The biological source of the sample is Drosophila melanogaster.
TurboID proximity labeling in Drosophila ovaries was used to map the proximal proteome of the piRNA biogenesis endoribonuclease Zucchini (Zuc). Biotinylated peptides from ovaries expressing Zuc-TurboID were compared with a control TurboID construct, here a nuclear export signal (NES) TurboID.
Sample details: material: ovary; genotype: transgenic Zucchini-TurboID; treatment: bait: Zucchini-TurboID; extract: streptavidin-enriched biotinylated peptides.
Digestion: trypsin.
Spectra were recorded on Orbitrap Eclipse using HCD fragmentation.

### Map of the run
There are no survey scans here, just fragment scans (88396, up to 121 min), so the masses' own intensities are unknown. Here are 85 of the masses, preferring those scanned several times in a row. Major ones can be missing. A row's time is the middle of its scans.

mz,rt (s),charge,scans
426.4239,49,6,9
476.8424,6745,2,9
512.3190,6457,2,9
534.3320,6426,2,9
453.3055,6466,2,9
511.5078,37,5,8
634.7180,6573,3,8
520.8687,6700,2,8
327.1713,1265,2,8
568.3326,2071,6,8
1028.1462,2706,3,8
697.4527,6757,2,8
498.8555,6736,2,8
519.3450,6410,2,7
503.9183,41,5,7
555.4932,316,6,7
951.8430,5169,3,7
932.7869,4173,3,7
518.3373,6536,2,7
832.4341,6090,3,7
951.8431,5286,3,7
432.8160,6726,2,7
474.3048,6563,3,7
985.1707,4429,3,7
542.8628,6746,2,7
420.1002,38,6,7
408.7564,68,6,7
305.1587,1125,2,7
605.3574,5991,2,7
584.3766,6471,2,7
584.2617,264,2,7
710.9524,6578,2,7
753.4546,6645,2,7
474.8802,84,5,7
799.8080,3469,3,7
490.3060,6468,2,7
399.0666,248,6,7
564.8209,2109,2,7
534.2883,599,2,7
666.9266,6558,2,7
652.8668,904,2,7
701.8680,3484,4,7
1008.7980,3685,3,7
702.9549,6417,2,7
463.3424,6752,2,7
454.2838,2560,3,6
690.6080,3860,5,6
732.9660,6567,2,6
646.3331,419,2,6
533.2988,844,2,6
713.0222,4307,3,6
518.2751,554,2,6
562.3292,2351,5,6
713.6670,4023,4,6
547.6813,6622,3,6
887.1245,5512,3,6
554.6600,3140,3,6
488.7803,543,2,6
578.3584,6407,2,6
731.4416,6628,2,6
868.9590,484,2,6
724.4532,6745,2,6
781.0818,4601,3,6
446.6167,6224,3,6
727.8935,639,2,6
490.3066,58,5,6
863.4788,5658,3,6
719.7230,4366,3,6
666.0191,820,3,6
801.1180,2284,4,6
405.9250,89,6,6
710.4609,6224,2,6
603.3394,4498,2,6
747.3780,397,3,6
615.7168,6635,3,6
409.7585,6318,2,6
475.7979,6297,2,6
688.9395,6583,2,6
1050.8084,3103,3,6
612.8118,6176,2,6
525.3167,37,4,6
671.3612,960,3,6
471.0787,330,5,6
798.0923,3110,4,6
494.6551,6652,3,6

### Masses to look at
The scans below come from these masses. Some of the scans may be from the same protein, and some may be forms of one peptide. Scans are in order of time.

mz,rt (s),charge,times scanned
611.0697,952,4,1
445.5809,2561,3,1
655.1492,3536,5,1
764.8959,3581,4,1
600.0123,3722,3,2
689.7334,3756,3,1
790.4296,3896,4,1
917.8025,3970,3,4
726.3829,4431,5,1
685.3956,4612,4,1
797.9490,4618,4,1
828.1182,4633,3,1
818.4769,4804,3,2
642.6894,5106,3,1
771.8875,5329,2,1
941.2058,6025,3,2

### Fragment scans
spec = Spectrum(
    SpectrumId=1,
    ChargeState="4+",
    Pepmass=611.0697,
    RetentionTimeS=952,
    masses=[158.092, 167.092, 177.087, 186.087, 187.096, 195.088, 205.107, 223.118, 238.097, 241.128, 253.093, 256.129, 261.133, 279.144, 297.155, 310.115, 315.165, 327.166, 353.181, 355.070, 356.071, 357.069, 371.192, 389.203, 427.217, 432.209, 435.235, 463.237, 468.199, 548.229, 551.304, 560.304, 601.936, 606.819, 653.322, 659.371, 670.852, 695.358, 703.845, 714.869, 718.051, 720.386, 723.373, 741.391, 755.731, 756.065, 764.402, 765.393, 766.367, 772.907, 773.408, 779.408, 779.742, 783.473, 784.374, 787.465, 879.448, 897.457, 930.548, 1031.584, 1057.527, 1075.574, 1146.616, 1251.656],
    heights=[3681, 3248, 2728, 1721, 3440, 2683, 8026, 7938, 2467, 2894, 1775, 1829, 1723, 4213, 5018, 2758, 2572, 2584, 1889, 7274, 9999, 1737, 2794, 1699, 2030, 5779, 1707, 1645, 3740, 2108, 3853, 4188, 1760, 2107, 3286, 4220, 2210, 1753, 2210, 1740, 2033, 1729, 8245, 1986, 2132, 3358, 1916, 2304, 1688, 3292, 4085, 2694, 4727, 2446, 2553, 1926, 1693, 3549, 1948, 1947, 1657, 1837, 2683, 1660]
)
Fragment assignments: nothing assigned
Peptide call: no confident match

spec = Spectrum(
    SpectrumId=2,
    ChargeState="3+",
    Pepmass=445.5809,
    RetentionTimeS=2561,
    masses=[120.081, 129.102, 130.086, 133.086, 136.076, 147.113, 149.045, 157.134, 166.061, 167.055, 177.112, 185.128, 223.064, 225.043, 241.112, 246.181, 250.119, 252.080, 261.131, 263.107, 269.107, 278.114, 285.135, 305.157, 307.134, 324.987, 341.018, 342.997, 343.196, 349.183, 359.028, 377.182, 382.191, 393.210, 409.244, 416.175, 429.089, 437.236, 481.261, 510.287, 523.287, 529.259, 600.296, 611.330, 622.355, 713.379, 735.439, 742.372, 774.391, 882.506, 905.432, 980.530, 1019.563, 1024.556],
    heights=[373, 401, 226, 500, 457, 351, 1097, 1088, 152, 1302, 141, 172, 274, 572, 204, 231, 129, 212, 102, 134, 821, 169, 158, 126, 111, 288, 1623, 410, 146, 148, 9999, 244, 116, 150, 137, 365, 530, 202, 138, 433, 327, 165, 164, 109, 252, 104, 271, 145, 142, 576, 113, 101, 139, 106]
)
Fragment assignments: 147.113 -> y1+ +K; 246.181 -> y2+ +V; 409.244 -> y3+ +Y; 523.287 -> y4+ +N; 622.355 -> y5+ +V; 735.439 -> y6+ +L; 882.506 -> y7+ +F; 1019.563 -> y8+ +H; 510.287 -> y8++; 185.128 -> b2+ +AI; 600.296 -> b5+ +MHF; 713.379 -> b6+ +L; 129.102 -> y1-H2O+; 130.086 -> y1-NH3+; 157.134 -> a2+; 120.081 -> imm F; 136.076 -> imm Y
Peptide call: AIMHFLVNYVK
How sure: 99%
Alternatives: n/a

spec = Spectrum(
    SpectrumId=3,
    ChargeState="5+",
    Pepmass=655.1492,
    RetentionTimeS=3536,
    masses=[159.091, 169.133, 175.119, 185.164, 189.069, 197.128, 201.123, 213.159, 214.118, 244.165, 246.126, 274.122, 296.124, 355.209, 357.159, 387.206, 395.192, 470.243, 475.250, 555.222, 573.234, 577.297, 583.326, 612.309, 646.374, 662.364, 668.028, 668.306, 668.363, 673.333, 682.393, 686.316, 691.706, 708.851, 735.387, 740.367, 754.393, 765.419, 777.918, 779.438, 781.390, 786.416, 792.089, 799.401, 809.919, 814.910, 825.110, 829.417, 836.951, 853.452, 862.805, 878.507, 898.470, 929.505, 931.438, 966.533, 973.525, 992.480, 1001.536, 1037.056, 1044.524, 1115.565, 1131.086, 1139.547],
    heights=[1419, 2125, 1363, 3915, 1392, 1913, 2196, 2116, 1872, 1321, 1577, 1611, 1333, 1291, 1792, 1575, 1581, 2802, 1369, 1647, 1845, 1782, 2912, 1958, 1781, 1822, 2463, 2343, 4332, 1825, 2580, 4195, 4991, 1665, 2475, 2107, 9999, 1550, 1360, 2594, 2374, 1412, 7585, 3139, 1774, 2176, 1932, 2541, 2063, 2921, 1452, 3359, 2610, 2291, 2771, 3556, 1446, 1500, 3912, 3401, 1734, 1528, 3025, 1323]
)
Fragment assignments: 475.250 -> y4+; 612.309 -> y5+ +H; 740.367 -> y6+ +Q; 853.452 -> y7+ +I; 966.533 -> y8+ +L; 836.951 -> y14++; 929.505 -> y16++ +GK; 1001.536 -> y18++ +GS; 668.028 -> y18+++; 1037.056 -> y19++ +A; 691.706 -> y19+++; 735.387 -> y20+++ +M; 1131.086 -> y21++ +G; 754.393 -> y21+++; 792.089 -> y22+++ +L; 825.110 -> y23+++ +V; 862.805 -> y24+++ +L; 573.234 -> b5+; 686.316 -> b6+ +I; 799.401 -> b7+ +L; 898.470 -> b8+ +V; 777.918 -> y13-NH3++; 296.124 -> b3-H2O+; 395.192 -> b4-H2O+; 555.222 -> b5-H2O+; 668.306 -> b6-H2O+; 781.390 -> b7-H2O+; 169.133 -> int. PV-CO; 185.164 -> int. LV-CO; 189.069 -> int. GM; 197.128 -> int. PV; 213.159 -> int. LV; 246.126 -> int. C[Carbamidomethyl]I-CO; 274.122 -> int. C[Carbamidomethyl]I; 357.159 -> int. PVC[Carbamidomethyl]; 387.206 -> int. C[Carbamidomethyl]IL; 470.243 -> int. PVC[Carbamidomethyl]I; 583.326 -> int. PVC[Carbamidomethyl]IL; 682.393 -> int. PVC[Carbamidomethyl]ILV; 668.363 -> y18+++ isotope
Peptide call: ESPVC[Carbamidomethyl]ILVLGMAGSGKTTFTQKLIQHAQEK
How sure: 99%
Alternatives: n/a

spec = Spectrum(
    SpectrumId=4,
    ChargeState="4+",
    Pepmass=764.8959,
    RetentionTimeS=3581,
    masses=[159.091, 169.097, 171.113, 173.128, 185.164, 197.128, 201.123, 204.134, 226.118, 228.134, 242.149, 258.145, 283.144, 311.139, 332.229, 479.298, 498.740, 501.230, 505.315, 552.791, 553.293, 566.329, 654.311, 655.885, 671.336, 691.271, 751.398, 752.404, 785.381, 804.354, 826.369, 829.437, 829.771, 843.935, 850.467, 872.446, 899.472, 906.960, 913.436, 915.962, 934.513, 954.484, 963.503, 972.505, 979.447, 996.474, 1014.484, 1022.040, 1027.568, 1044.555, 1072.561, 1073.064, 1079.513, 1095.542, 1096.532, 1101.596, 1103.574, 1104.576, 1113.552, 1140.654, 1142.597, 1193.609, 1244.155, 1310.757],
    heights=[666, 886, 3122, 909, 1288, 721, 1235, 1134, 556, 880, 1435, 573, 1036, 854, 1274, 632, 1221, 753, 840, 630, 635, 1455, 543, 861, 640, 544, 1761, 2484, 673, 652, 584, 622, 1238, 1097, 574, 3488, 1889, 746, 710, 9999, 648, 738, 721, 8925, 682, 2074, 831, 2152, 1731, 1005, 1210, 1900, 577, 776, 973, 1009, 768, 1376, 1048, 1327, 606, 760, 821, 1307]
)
Fragment assignments: 204.134 -> y2+ +GK; 332.229 -> y3+ +K; 479.298 -> y4+ +F; 566.329 -> y5+ +S; 752.404 -> y6+ +W; 899.472 -> y7+ +F; 1027.568 -> y8+ +K; 1140.654 -> y9+ +L; 1310.757 -> y11+ +GL; 655.885 -> y11++; 843.935 -> y14++ +C[Carbamidomethyl]SE; 872.446 -> y15++ +G; 915.962 -> y16++ +S; 972.505 -> y17++ +I; 1022.040 -> y18++ +V; 1072.561 -> y19++ +T; 1193.609 -> y21++ +NQ; 171.113 -> b2+ +GL; 242.149 -> b3+ +A; 671.336 -> b7+; 785.381 -> b8+ +N; 913.436 -> b9+ +Q; 1014.484 -> b10+ +T; 1113.552 -> b11+ +V; 906.960 -> y16-H2O++; 963.503 -> y17-H2O++; 654.311 -> b7-NH3+; 996.474 -> b10-H2O+; 1095.542 -> b11-H2O+; 1096.532 -> b11-NH3+; 173.128 -> int. TV-CO; 201.123 -> int. TV; 228.134 -> int. NL; 258.145 -> int. ISG; 159.091 -> imm W; 1073.064 -> y19++ isotope
Peptide call: GLASDNLNQTVISGC[Carbamidomethyl]SEGLLKFWSFKGK
How sure: 99%
Alternatives: n/a

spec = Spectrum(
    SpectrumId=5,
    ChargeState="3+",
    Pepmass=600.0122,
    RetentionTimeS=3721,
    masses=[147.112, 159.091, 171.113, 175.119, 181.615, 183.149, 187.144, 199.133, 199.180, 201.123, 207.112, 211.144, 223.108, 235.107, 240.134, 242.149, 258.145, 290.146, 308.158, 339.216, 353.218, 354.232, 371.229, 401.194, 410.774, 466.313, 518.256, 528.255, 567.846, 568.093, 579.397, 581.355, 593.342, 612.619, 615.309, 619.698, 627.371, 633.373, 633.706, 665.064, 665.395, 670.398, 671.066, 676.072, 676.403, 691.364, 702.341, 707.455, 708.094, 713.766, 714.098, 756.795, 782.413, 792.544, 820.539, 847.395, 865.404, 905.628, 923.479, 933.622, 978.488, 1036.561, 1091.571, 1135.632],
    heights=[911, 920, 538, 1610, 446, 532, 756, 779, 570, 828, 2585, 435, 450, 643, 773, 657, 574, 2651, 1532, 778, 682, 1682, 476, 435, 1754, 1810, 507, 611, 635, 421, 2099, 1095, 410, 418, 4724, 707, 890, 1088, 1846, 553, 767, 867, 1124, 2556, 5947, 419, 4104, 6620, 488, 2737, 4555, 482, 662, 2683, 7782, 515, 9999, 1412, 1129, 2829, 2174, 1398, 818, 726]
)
Fragment assignments: 175.119 -> y1+ +R; 290.146 -> y2+ +D; 518.256 -> y4+ +LD; 615.309 -> y5+ +P; 308.158 -> y5++; 702.341 -> y6+ +S; 865.404 -> y7+ +Y; 978.488 -> y8+ +I; 1091.571 -> y9+ +L; 466.313 -> b4+; 579.397 -> b5+ +L; 707.455 -> b6+ +Q; 354.232 -> b6++; 820.539 -> b7+ +L; 410.774 -> b7++; 933.622 -> b8+ +I; 847.395 -> y7-H2O+; 792.544 -> a7+; 905.628 -> a8+; 183.149 -> int. PL-CO; 211.144 -> int. PL; 242.149 -> int. LQ
Peptide call: RPLVLQLIYSPLDDR
How sure: 99%
Alternatives: n/a

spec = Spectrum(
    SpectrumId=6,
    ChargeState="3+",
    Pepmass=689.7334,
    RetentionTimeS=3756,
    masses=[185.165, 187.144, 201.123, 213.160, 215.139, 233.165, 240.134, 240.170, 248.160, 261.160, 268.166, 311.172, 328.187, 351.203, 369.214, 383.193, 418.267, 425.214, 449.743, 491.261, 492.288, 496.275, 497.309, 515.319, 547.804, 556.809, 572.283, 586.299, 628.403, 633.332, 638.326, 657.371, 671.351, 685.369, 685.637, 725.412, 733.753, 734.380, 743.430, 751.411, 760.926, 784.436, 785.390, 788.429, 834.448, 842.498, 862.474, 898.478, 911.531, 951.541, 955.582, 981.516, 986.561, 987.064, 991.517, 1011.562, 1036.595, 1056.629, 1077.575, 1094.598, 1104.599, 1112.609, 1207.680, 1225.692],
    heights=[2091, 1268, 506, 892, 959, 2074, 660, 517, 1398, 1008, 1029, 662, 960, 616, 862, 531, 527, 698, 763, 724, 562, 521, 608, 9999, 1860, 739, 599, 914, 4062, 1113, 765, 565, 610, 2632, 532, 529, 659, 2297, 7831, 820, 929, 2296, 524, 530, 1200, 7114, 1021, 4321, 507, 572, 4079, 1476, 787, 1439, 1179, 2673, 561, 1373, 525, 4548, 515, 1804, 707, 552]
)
Fragment assignments: 248.160 -> y2+ +TK; 418.267 -> y4+ +GI; 515.319 -> y5+ +P; 628.403 -> y6+ +L; 743.430 -> y7+ +D; 842.498 -> y8+ +V; 955.582 -> y9+ +L; 1056.629 -> y10+ +T; 261.160 -> b2+ +IF; 586.299 -> b5+ +STH; 685.369 -> b6+ +V; 784.436 -> b7+ +V; 898.478 -> b8+ +N; 449.743 -> b8++; 1011.562 -> b9+ +L; 1112.609 -> b10+ +T; 556.809 -> b10++; 1225.692 -> b11+ +L; 201.123 -> y4-NH3++; 497.309 -> y5-H2O+; 1094.598 -> b10-H2O+; 547.804 -> b10-H2O++; 1207.680 -> b11-H2O+; 233.165 -> a2+; 657.371 -> a6+; 185.165 -> int. LV-CO; 187.144 -> int. LT-CO; 213.160 -> int. LV; 215.139 -> int. LT; 268.166 -> int. LPG; 328.187 -> int. LVD; 369.214 -> int. PGIT; 383.193 -> int. DLPG; 425.214 -> int. STHV
Peptide call: IFSTHVVNLTLVDLPGITK
How sure: 99%
Alternatives: n/a

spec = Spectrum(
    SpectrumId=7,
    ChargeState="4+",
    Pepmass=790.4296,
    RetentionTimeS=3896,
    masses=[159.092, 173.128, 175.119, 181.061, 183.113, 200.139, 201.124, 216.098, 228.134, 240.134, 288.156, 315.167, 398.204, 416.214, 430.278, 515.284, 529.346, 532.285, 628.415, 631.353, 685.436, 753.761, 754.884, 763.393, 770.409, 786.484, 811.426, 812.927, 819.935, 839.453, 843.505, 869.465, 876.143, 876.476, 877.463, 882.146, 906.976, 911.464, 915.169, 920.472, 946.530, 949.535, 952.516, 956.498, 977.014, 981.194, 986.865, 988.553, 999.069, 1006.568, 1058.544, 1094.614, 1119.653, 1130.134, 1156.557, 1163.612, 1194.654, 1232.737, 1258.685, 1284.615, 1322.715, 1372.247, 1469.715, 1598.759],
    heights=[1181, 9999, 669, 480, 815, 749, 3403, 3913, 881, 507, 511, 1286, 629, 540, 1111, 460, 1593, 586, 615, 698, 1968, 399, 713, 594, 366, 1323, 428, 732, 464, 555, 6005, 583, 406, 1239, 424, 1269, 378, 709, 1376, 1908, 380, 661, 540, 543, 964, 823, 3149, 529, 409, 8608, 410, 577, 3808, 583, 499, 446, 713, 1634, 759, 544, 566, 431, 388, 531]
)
Fragment assignments: 175.119 -> y1+ +R; 430.278 -> y4+ +AAL; 529.346 -> y5+ +V; 628.415 -> y6+ +V; 685.436 -> y7+ +G; 786.484 -> y8+ +T; 843.505 -> y9+ +G; 1006.568 -> y10+ +Y; 1119.653 -> y11+ +I; 1232.737 -> y12+ +L; 1094.614 -> y19++; 1130.134 -> y20++ +A; 753.761 -> y20+++; 1194.654 -> y21++ +E; 1258.685 -> y22++ +Q; 839.453 -> y22+++; 1322.715 -> y23++ +Q; 882.146 -> y23+++; 1372.247 -> y24++ +V; 915.169 -> y24+++; 986.865 -> y26+++ +SQ; 201.124 -> b2+ +TV; 288.156 -> b3+ +S; 416.214 -> b4+ +Q; 515.284 -> b5+ +V; 877.463 -> b23+++; 988.553 -> y10-H2O+; 183.113 -> b2-H2O+; 398.204 -> b4-H2O+; 173.128 -> a2+; 200.139 -> int. QV-CO; 216.098 -> int. SQ; 228.134 -> int. QV; 315.167 -> int. VSQ; 159.092 -> imm W
Peptide call: TVSQVQQEAWQRVEEKLIYGTGVVAALR
How sure: 99%
Alternatives: n/a

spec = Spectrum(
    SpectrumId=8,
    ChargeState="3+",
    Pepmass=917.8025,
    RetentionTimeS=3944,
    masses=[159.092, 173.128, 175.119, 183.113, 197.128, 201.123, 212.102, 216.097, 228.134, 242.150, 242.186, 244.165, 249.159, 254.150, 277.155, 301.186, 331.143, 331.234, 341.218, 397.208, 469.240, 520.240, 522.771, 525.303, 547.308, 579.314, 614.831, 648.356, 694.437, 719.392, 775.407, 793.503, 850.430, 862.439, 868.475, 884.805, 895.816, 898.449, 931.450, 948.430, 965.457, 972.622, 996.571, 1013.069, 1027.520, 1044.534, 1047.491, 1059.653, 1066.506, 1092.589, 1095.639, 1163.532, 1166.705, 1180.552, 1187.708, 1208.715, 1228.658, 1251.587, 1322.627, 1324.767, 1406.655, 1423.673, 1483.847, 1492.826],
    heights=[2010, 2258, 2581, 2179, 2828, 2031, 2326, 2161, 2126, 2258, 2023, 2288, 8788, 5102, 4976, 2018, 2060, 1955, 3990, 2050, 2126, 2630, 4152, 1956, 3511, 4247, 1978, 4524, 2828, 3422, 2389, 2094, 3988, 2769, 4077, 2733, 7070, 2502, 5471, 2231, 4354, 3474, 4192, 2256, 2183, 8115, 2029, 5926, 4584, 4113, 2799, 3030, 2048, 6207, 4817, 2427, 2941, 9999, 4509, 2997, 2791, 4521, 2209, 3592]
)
Fragment assignments: 331.234 -> y3+ +ALK; 547.308 -> y5+ +SE; 648.356 -> y6+ +T; 719.392 -> y7+ +A; 850.430 -> y8+ +M; 965.457 -> y9+ +D; 1066.506 -> y10+ +T; 1180.552 -> y11+ +N; 1251.587 -> y12+ +A; 1322.627 -> y13+ +A; 1423.673 -> y14+ +T; 277.155 -> b2+ +YI; 520.240 -> b4+ +EN; 931.450 -> b8+; 1044.534 -> b9+ +I; 1228.658 -> b11+ +LA; 242.186 -> y2-H2O+; 948.430 -> y9-NH3+; 1163.532 -> y11-NH3+; 1406.655 -> y14-NH3+; 249.159 -> a2+; 173.128 -> int. SI-CO; 183.113 -> int. SI-H2O; 201.123 -> int. SI; 212.102 -> int. NP; 216.097 -> int. NT; 525.303 -> int. PNSII
Peptide call: YIENPNSIILAVTAANTDMATSEALK picked at isotope +1
How sure: 99%
Alternatives: n/a

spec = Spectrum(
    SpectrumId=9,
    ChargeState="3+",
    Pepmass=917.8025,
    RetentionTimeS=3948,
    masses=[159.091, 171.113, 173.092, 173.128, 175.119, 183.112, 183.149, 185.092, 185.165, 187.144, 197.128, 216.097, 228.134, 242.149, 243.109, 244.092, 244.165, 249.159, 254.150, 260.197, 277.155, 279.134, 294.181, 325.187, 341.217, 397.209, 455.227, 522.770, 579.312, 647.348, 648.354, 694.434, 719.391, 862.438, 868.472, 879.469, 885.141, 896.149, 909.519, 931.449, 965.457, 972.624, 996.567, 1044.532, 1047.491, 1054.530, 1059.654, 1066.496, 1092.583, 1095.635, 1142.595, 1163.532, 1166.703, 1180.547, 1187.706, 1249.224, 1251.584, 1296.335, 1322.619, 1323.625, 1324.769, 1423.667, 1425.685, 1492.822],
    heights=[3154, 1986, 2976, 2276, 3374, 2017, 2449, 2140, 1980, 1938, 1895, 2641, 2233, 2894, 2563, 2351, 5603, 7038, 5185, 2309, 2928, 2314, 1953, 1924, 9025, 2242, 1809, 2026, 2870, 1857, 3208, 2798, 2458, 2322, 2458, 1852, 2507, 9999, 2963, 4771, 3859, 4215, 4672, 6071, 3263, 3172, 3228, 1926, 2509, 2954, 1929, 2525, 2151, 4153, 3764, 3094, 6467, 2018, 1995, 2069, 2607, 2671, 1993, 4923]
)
Fragment assignments: 260.197 -> y2+ +LK; 648.354 -> y6+; 719.391 -> y7+ +A; 965.457 -> y9+ +DM; 1066.496 -> y10+ +T; 1180.547 -> y11+ +N; 1251.584 -> y12+ +A; 1322.619 -> y13+ +A; 1423.667 -> y14+ +T; 277.155 -> b2+ +YI; 931.449 -> b8+; 1044.532 -> b9+ +I; 249.159 -> a2+; 1323.625 -> y13+ isotope
Peptide call: YIENPNSIILAVTAANTDMATSEALK picked at isotope +1
How sure: 90%
Alternatives: n/a

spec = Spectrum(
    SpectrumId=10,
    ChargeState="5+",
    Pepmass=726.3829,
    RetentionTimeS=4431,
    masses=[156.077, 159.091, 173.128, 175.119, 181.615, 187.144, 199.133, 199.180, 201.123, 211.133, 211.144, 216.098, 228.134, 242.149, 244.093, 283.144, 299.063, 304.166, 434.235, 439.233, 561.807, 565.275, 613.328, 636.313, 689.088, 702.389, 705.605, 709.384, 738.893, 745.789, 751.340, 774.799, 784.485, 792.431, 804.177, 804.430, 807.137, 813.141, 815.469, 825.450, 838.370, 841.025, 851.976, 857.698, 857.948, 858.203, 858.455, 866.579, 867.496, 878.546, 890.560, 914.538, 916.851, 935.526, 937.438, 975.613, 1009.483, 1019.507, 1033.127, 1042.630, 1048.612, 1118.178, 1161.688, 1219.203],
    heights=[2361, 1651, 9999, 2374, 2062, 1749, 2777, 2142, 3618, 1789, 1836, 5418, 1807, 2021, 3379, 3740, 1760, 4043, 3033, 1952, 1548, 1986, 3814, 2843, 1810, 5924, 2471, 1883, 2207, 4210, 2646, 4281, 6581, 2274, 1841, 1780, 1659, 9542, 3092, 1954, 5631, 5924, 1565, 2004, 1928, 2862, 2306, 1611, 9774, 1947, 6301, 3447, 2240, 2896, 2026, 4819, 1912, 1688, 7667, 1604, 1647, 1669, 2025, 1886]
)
Fragment assignments: 156.077 -> y1+ +H; 201.123 -> b2+ +TV; 173.128 -> a2+; 159.091 -> imm W
Peptide call: TVSQVQQEAWQRVEEKLIYGTGVVAALRNFAH
How sure: 30%
Alternatives: n/a
Another precursor seems to contribute: VGFYDSGLDGIVLGIKNIKVLGQTAGLR (4+), giving 175.119 -> y1+; 304.166 -> b3+; 702.389 -> y7+; 815.469 -> y8+; 914.538 -> y9+; 1042.630 -> y10+

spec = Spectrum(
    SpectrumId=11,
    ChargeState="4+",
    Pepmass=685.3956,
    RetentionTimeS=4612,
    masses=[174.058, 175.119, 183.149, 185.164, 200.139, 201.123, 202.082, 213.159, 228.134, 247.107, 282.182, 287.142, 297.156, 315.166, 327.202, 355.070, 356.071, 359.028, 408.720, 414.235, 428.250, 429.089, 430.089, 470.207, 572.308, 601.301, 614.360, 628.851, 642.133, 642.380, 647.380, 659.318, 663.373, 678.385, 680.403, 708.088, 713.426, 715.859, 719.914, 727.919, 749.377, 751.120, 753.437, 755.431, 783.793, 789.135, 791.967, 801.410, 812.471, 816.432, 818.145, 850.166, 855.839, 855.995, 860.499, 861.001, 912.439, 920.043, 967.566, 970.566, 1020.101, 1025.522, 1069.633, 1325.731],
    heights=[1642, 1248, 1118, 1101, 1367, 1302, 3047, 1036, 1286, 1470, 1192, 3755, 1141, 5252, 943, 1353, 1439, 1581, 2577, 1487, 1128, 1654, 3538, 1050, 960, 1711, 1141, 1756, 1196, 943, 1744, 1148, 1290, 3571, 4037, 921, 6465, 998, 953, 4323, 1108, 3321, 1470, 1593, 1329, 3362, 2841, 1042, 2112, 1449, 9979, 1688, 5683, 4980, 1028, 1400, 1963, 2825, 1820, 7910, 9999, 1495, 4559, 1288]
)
Fragment assignments: 175.119 -> y1+ +R; 816.432 -> y6+; 408.720 -> y6++; 572.308 -> y9++ +VID; 628.851 -> y10++ +L; 678.385 -> y11++ +V; 727.919 -> y12++ +V; 791.967 -> y13++ +K; 855.995 -> y14++ +Q; 920.043 -> y15++ +K; 970.566 -> y16++ +T; 647.380 -> y16+++; 1020.101 -> y17++ +V; 680.403 -> y17+++; 1069.633 -> y18++ +V; 713.426 -> y18+++; 751.120 -> y19+++ +L; 789.135 -> y20+++ +N; 818.145 -> y21+++ +S; 855.839 -> y22+++ +L; 642.133 -> y22++++; 174.058 -> b1+ +[Acetyl]-M; 287.142 -> b2+ +L; 601.301 -> b5+ +SNL; 812.471 -> b21+++; 470.207 -> b4-H2O+; 185.164 -> int. LV-CO; 200.139 -> int. NL-CO; 201.123 -> int. LS; 202.082 -> int. SN; 213.159 -> int. LV; 228.134 -> int. NL; 297.156 -> int. LSN-H2O; 315.166 -> int. LSN; 327.202 -> int. NLV; 414.235 -> int. SNLV; 428.250 -> int. LSNL; 642.380 -> y22++++ isotope
Peptide call: [Acetyl]-MLSNLVVTKQKVVLVIDELNRER
How sure: 99%
Alternatives: n/a

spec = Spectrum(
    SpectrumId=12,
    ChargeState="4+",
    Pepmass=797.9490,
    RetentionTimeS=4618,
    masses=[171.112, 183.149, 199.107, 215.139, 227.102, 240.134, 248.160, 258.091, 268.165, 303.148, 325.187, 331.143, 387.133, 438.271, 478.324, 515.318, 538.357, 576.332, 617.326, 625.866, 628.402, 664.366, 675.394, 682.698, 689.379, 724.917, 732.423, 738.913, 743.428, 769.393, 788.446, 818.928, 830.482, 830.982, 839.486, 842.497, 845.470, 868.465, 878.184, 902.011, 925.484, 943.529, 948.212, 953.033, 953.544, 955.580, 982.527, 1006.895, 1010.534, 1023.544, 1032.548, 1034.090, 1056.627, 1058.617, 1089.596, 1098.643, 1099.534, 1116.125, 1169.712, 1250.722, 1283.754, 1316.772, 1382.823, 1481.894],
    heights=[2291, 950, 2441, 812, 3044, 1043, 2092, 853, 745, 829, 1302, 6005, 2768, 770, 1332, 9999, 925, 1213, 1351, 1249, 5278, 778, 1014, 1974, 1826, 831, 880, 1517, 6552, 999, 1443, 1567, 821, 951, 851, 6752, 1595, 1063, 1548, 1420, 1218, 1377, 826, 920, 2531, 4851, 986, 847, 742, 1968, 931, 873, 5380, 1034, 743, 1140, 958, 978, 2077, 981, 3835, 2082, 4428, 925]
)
Relative to scan 6, this peptide measures about 1121.59 Da heavier. The peaks in common include scan 6's y2+, y5+, y6+, y7+, y8+, y9+ and y10+. Moved by the same mass, divided by the ion's charge: that scan's b8++ to 1010.534 (b18++ here).
Fragment assignments: 248.160 -> y2+ +TK; 515.318 -> y5+ +PGI; 628.402 -> y6+ +L; 743.428 -> y7+ +D; 842.497 -> y8+ +V; 955.580 -> y9+ +L; 1056.627 -> y10+ +T; 1169.712 -> y11+ +L; 1283.754 -> y12+ +N; 1382.823 -> y13+ +V; 1481.894 -> y14+ +V; 1034.090 -> y19++; 732.423 -> y20+++ +K; 1316.772 -> y24++; 878.184 -> y24+++; 953.544 -> y26+++ +PE; 1006.895 -> y27+++ +C[Carbamidomethyl]; 171.112 -> b2+ +GI; 331.143 -> b3+ +C[Carbamidomethyl]; 1010.534 -> b18++; 303.148 -> a3+; 199.107 -> int. PE-CO; 215.139 -> int. LT; 227.102 -> int. PE; 258.091 -> int. C[Carbamidomethyl]P; 268.165 -> int. LPG; 325.187 -> int. PIN; 387.133 -> int. C[Carbamidomethyl]PE; 438.271 -> int. PINL; 664.366 -> int. PEPINL
Peptide call: GIC[Carbamidomethyl]PEPINLKIFSTHVVNLTLVDLPGITK
How sure: 99%
Alternatives: n/a

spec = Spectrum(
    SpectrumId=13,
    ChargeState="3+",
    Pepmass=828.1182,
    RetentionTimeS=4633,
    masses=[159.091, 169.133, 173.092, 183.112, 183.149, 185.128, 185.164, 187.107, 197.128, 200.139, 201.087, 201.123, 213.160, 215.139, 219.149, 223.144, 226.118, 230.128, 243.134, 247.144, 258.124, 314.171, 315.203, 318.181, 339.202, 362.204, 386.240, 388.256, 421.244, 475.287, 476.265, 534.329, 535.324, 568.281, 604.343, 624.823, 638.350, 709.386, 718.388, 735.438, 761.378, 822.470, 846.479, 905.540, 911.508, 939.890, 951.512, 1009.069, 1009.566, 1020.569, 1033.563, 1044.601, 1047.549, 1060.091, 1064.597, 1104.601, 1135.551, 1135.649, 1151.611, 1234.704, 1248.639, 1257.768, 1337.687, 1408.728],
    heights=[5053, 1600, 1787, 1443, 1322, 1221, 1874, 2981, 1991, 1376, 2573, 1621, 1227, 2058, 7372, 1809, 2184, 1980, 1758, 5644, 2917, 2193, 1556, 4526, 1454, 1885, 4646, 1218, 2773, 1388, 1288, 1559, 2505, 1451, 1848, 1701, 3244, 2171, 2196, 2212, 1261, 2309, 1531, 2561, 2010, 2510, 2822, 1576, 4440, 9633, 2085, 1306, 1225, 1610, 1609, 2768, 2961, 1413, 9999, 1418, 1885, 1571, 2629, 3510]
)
Fragment assignments: 362.204 -> y3+ +NTK; 475.287 -> y4+ +I; 638.350 -> y5+ +Y; 709.386 -> y6+ +A; 822.470 -> y7+ +L; 951.512 -> y8+ +E; 476.265 -> y8++; 1064.597 -> y9+ +I; 1234.704 -> y11+ +VA; 1135.551 -> b10+; 568.281 -> b10++; 1248.639 -> b11+ +I; 624.823 -> b11++; 173.092 -> y3-NH3++; 183.149 -> a2+
Peptide call: LPHTNVMVENIVAIELAYINTK
How sure: 90%
Alternatives: n/a
Another precursor seems to contribute: STSVAQLLHATIVLDTINFAPAAK (3+), giving 386.240 -> y4+; 604.343 -> y6+; 718.388 -> y7+; 1047.549 -> y10+

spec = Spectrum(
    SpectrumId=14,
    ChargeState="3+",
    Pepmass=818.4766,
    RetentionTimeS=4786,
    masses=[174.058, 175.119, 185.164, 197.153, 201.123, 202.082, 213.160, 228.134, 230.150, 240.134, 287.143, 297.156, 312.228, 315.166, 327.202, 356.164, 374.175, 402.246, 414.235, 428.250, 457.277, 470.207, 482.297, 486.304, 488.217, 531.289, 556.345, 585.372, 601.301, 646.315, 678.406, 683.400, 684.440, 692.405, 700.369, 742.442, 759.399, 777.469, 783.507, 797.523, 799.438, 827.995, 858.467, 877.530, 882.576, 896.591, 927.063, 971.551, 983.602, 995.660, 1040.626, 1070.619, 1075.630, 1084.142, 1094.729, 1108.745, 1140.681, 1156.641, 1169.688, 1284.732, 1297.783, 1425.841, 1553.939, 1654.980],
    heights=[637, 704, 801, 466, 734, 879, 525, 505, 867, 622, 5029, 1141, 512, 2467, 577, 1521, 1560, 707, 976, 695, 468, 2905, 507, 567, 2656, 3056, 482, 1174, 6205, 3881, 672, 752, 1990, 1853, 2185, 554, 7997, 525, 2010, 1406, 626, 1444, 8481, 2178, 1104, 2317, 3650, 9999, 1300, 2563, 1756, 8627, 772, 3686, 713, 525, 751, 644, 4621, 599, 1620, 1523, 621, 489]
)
Compared with scan 11, the neutral mass is about 285.15 Da lighter. Recurring here: that scan's b1+, b2+, b5+ and y1+. Moved by the same mass, divided by the ion's charge: scan 11's y6+ to 531.289 (y4+ here), y15++ to 777.469 (y13++ here), y16++ to 827.995 (y14++ here), y17++ to 877.530 (y15++ here), y18++ to 927.063 (y16++ here).
Fragment assignments: 175.119 -> y1+ +R; 402.246 -> y3+ +LN; 531.289 -> y4+ +E; 646.315 -> y5+ +D; 759.399 -> y6+ +I; 858.467 -> y7+ +V; 971.551 -> y8+ +L; 1070.619 -> y9+ +V; 1169.688 -> y10+ +V; 1297.783 -> y11+ +K; 1425.841 -> y12+ +Q; 1553.939 -> y13+ +K; 777.469 -> y13++; 1654.980 -> y14+ +T; 827.995 -> y14++; 877.530 -> y15++ +V; 927.063 -> y16++ +V; 983.602 -> y17++ +L; 1040.626 -> y18++ +N; 1084.142 -> y19++ +S; 1140.681 -> y20++ +L; 174.058 -> b1+ +[Acetyl]-M; 287.143 -> b2+ +L; 374.175 -> b3+ +S; 488.217 -> b4+ +N; 601.301 -> b5+ +L; 700.369 -> b6+ +V; 799.438 -> b7+ +V; 1156.641 -> b10+ +TKQ; 1284.732 -> b11+ +K; 692.405 -> b12++ +V; 1075.630 -> y19-NH3++; 356.164 -> b3-H2O+; 470.207 -> b4-H2O+; 683.400 -> b12-H2O++; 185.164 -> int. LV-CO; 201.123 -> int. LS; 202.082 -> int. SN; 213.160 -> int. LV; 228.134 -> int. NL; 230.150 -> int. TK; 297.156 -> int. LSN-H2O; 312.228 -> int. LVV; 315.166 -> int. LSN; 327.202 -> int. NLV; 414.235 -> int. SNLV; 428.250 -> int. LSNL; 457.277 -> int. VTKQ; 486.304 -> int. TKQK
Peptide call: [Acetyl]-MLSNLVVTKQKVVLVIDELNR
How sure: 99%
Alternatives: n/a

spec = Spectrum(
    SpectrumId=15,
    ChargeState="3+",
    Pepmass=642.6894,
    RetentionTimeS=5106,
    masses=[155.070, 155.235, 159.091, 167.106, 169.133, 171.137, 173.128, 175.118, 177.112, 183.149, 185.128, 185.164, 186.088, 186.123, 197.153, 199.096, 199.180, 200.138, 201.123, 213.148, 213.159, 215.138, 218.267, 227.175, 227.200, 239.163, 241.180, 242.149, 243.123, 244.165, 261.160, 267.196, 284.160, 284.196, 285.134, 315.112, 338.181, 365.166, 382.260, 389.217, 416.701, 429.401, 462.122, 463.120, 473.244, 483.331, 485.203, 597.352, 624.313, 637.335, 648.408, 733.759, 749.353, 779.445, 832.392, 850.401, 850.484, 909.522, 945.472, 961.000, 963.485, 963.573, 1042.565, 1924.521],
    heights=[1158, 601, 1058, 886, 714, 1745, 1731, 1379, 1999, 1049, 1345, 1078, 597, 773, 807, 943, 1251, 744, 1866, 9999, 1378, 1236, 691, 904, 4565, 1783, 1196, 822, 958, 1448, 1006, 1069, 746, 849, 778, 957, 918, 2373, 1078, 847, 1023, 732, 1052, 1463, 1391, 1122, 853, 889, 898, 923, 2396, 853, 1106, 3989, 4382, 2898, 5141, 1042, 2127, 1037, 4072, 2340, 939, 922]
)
Fragment assignments: 648.408 -> y5+; 779.445 -> y6+ +M; 850.484 -> y7+ +A; 963.573 -> y8+ +L; 201.123 -> b2+ +SL; 338.181 -> b3+ +H; 749.353 -> b8+; 850.401 -> b9+ +T; 963.485 -> b10+ +L; 832.392 -> b9-H2O+; 416.701 -> b9-H2O++; 945.472 -> b10-H2O+; 473.244 -> b10-H2O++; 173.128 -> a2+; 186.088 -> int. AGG; 389.217 -> int. LQF
Peptide call: SLHPEAGGTLLAMLQFLK
How sure: 90%
Alternatives: n/a

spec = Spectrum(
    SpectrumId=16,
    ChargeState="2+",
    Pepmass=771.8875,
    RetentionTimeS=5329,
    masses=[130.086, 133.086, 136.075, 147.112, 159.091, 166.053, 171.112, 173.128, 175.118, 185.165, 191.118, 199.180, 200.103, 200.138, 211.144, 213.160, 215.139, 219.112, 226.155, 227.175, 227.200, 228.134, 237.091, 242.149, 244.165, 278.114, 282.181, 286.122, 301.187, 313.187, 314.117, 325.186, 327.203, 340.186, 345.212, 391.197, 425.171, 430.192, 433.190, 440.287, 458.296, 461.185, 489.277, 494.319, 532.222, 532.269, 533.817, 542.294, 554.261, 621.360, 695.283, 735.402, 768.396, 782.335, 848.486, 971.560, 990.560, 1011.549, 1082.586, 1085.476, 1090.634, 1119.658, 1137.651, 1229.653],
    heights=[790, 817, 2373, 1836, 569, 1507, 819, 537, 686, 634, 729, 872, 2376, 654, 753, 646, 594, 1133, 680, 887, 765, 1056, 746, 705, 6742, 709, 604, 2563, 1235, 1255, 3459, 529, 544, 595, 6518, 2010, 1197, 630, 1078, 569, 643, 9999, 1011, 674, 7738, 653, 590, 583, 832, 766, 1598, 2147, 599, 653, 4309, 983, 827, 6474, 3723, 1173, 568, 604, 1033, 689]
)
Fragment assignments: 147.112 -> y1+ +K; 244.165 -> y2+ +P; 345.212 -> y3+ +T; 458.296 -> y4+ +L; 621.360 -> y5+ +Y; 735.402 -> y6+ +N; 848.486 -> y7+ +L; 1011.549 -> y8+ +Y; 1082.586 -> y9+ +A; 1229.653 -> y10+ +F; 314.117 -> b3+ +C[Pyro-carbamidomethyl]GI; 461.185 -> b4+ +F; 532.222 -> b5+ +A; 695.283 -> b6+ +Y; 1085.476 -> b9+ +LNY; 130.086 -> y1-NH3+; 226.155 -> y2-H2O+; 327.203 -> y3-H2O+; 440.287 -> y4-H2O+; 286.122 -> a3+; 433.190 -> a4+; 171.112 -> int. GI; 191.118 -> int. FA-CO; 200.138 -> int. LN-CO; 215.139 -> int. LT; 219.112 -> int. FA; 228.134 -> int. LN; 278.114 -> int. NY; 391.197 -> int. YLN; 554.261 -> int. YLNY; 136.075 -> imm Y
Peptide call: C[Pyro-carbamidomethyl]GIFAYLNYLTPK
How sure: 70%
Alternatives: n/a

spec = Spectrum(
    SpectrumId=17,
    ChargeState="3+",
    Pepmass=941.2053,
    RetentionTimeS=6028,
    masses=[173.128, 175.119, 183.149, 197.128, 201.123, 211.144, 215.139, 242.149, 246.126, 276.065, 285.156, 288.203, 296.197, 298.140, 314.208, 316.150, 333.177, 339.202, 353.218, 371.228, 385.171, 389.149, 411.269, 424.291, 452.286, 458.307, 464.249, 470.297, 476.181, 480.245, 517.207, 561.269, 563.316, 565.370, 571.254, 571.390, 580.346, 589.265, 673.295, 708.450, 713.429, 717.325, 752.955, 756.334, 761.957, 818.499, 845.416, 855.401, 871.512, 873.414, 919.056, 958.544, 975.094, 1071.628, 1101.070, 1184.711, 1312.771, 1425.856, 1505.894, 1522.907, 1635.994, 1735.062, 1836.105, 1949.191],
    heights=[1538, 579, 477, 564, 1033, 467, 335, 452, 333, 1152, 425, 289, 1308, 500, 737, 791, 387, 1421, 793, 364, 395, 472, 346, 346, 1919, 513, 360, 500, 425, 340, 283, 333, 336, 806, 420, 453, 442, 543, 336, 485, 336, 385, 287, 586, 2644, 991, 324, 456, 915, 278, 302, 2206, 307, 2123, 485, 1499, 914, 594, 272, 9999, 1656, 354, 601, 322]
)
Fragment assignments: 175.119 -> y1+ +R; 288.203 -> y2+ +L; 458.307 -> y4+ +AV; 571.390 -> y5+ +I; 708.450 -> y6+ +H; 871.512 -> y7+ +Y; 958.544 -> y8+ +S; 1071.628 -> y9+ +L; 1184.711 -> y10+ +L; 1312.771 -> y11+ +Q; 1425.856 -> y12+ +L; 713.429 -> y12++; 1522.907 -> y13+ +P; 761.957 -> y13++; 1635.994 -> y14+ +I; 818.499 -> y14++; 1735.062 -> y15+ +V; 1836.105 -> y16+ +T; 1949.191 -> y17+ +L; 975.094 -> y17++; 201.123 -> b2+ +TV; 316.150 -> b3+ +D; 476.181 -> b4+ +C[Carbamidomethyl]; 589.265 -> b5+ +L; 717.325 -> b6+ +Q; 873.414 -> b8+ +GV; 1505.894 -> y13-NH3+; 752.955 -> y13-H2O++; 298.140 -> b3-H2O+; 571.254 -> b5-H2O+; 756.334 -> b7-H2O+; 855.401 -> b8-H2O+; 173.128 -> a2+; 561.269 -> a5+; 845.416 -> a8+; 183.149 -> int. IP-CO; 197.128 -> int. LT-H2O; 211.144 -> int. IP; 215.139 -> int. LT; 242.149 -> int. LQ; 276.065 -> int. DC[Carbamidomethyl]; 285.156 -> int. QGV; 296.197 -> int. VLT-H2O; 314.208 -> int. VLT; 339.202 -> int. PLQ; 371.228 -> int. GVLT; 389.149 -> int. DC[Carbamidomethyl]L; 452.286 -> int. IPLQ; 517.207 -> int. DC[Carbamidomethyl]LQ; 565.370 -> int. PLQLL
Peptide call: TVDC[Carbamidomethyl]LQGVLTVIPLQLLSYHIAVLR
How sure: 99%
Alternatives: n/a

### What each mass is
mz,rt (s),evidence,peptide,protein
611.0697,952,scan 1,unknown,-
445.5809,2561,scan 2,AIMHFLVNYVK,Drp1
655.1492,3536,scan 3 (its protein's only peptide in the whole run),ESPVC[Carbamidomethyl]ILVLGMAGSGKTTFTQKLIQHAQEK,GPN-loop GTPase (Q9V3R3) (rests on one peptide)
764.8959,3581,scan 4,GLASDNLNQTVISGC[Carbamidomethyl]SEGLLKFWSFKGK,SD06427p (Q960D6)
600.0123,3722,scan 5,RPLVLQLIYSPLDDR,Drp1
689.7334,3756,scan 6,IFSTHVVNLTLVDLPGITK,Drp1
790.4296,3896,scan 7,TVSQVQQEAWQRVEEKLIYGTGVVAALR,SD06427p (Q960D6)
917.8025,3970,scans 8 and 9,YIENPNSIILAVTAANTDMATSEALK picked at isotope +1,Drp1
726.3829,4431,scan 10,TVSQVQQEAWQRVEEKLIYGTGVVAALRNFAH (only a guess),"SD06427p (Q960D6), if the peptide is right"
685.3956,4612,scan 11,[Acetyl]-MLSNLVVTKQKVVLVIDELNRER,Elp5
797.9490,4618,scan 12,GIC[Carbamidomethyl]PEPINLKIFSTHVVNLTLVDLPGITK,Drp1
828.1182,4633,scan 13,LPHTNVMVENIVAIELAYINTK,Drp1
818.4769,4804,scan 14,[Acetyl]-MLSNLVVTKQKVVLVIDELNR,Elp5
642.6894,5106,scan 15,SLHPEAGGTLLAMLQFLK,SD06427p (Q960D6)
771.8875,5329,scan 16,C[Pyro-carbamidomethyl]GIFAYLNYLTPK (uncertain),"Gfat2, if the peptide is right"
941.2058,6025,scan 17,TVDC[Carbamidomethyl]LQGVLTVIPLQLLSYHIAVLR,Gfat2

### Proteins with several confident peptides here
- Scans 2, 5, 6, 8, 9, 12 and 13: 6 peptides of dynamin GTPase (Drp1, Q8IHG0). These scans cover residues 61-75, 123-151, 172-197, 475-496 and 668-678 of its 735 residues.
- Scans 4, 7 and 15: 3 peptides of SD06427p (CG9799, Q960D6). These scans cover residues 503-530, 832-849 and 891-918 of its 922 residues. Scan 10 may belong here too.
- Scans 11 and 14: 2 peptides of Elongator complex protein 5 (Elp5, Q24050). These scans cover residues 1-23 of its 262 residues.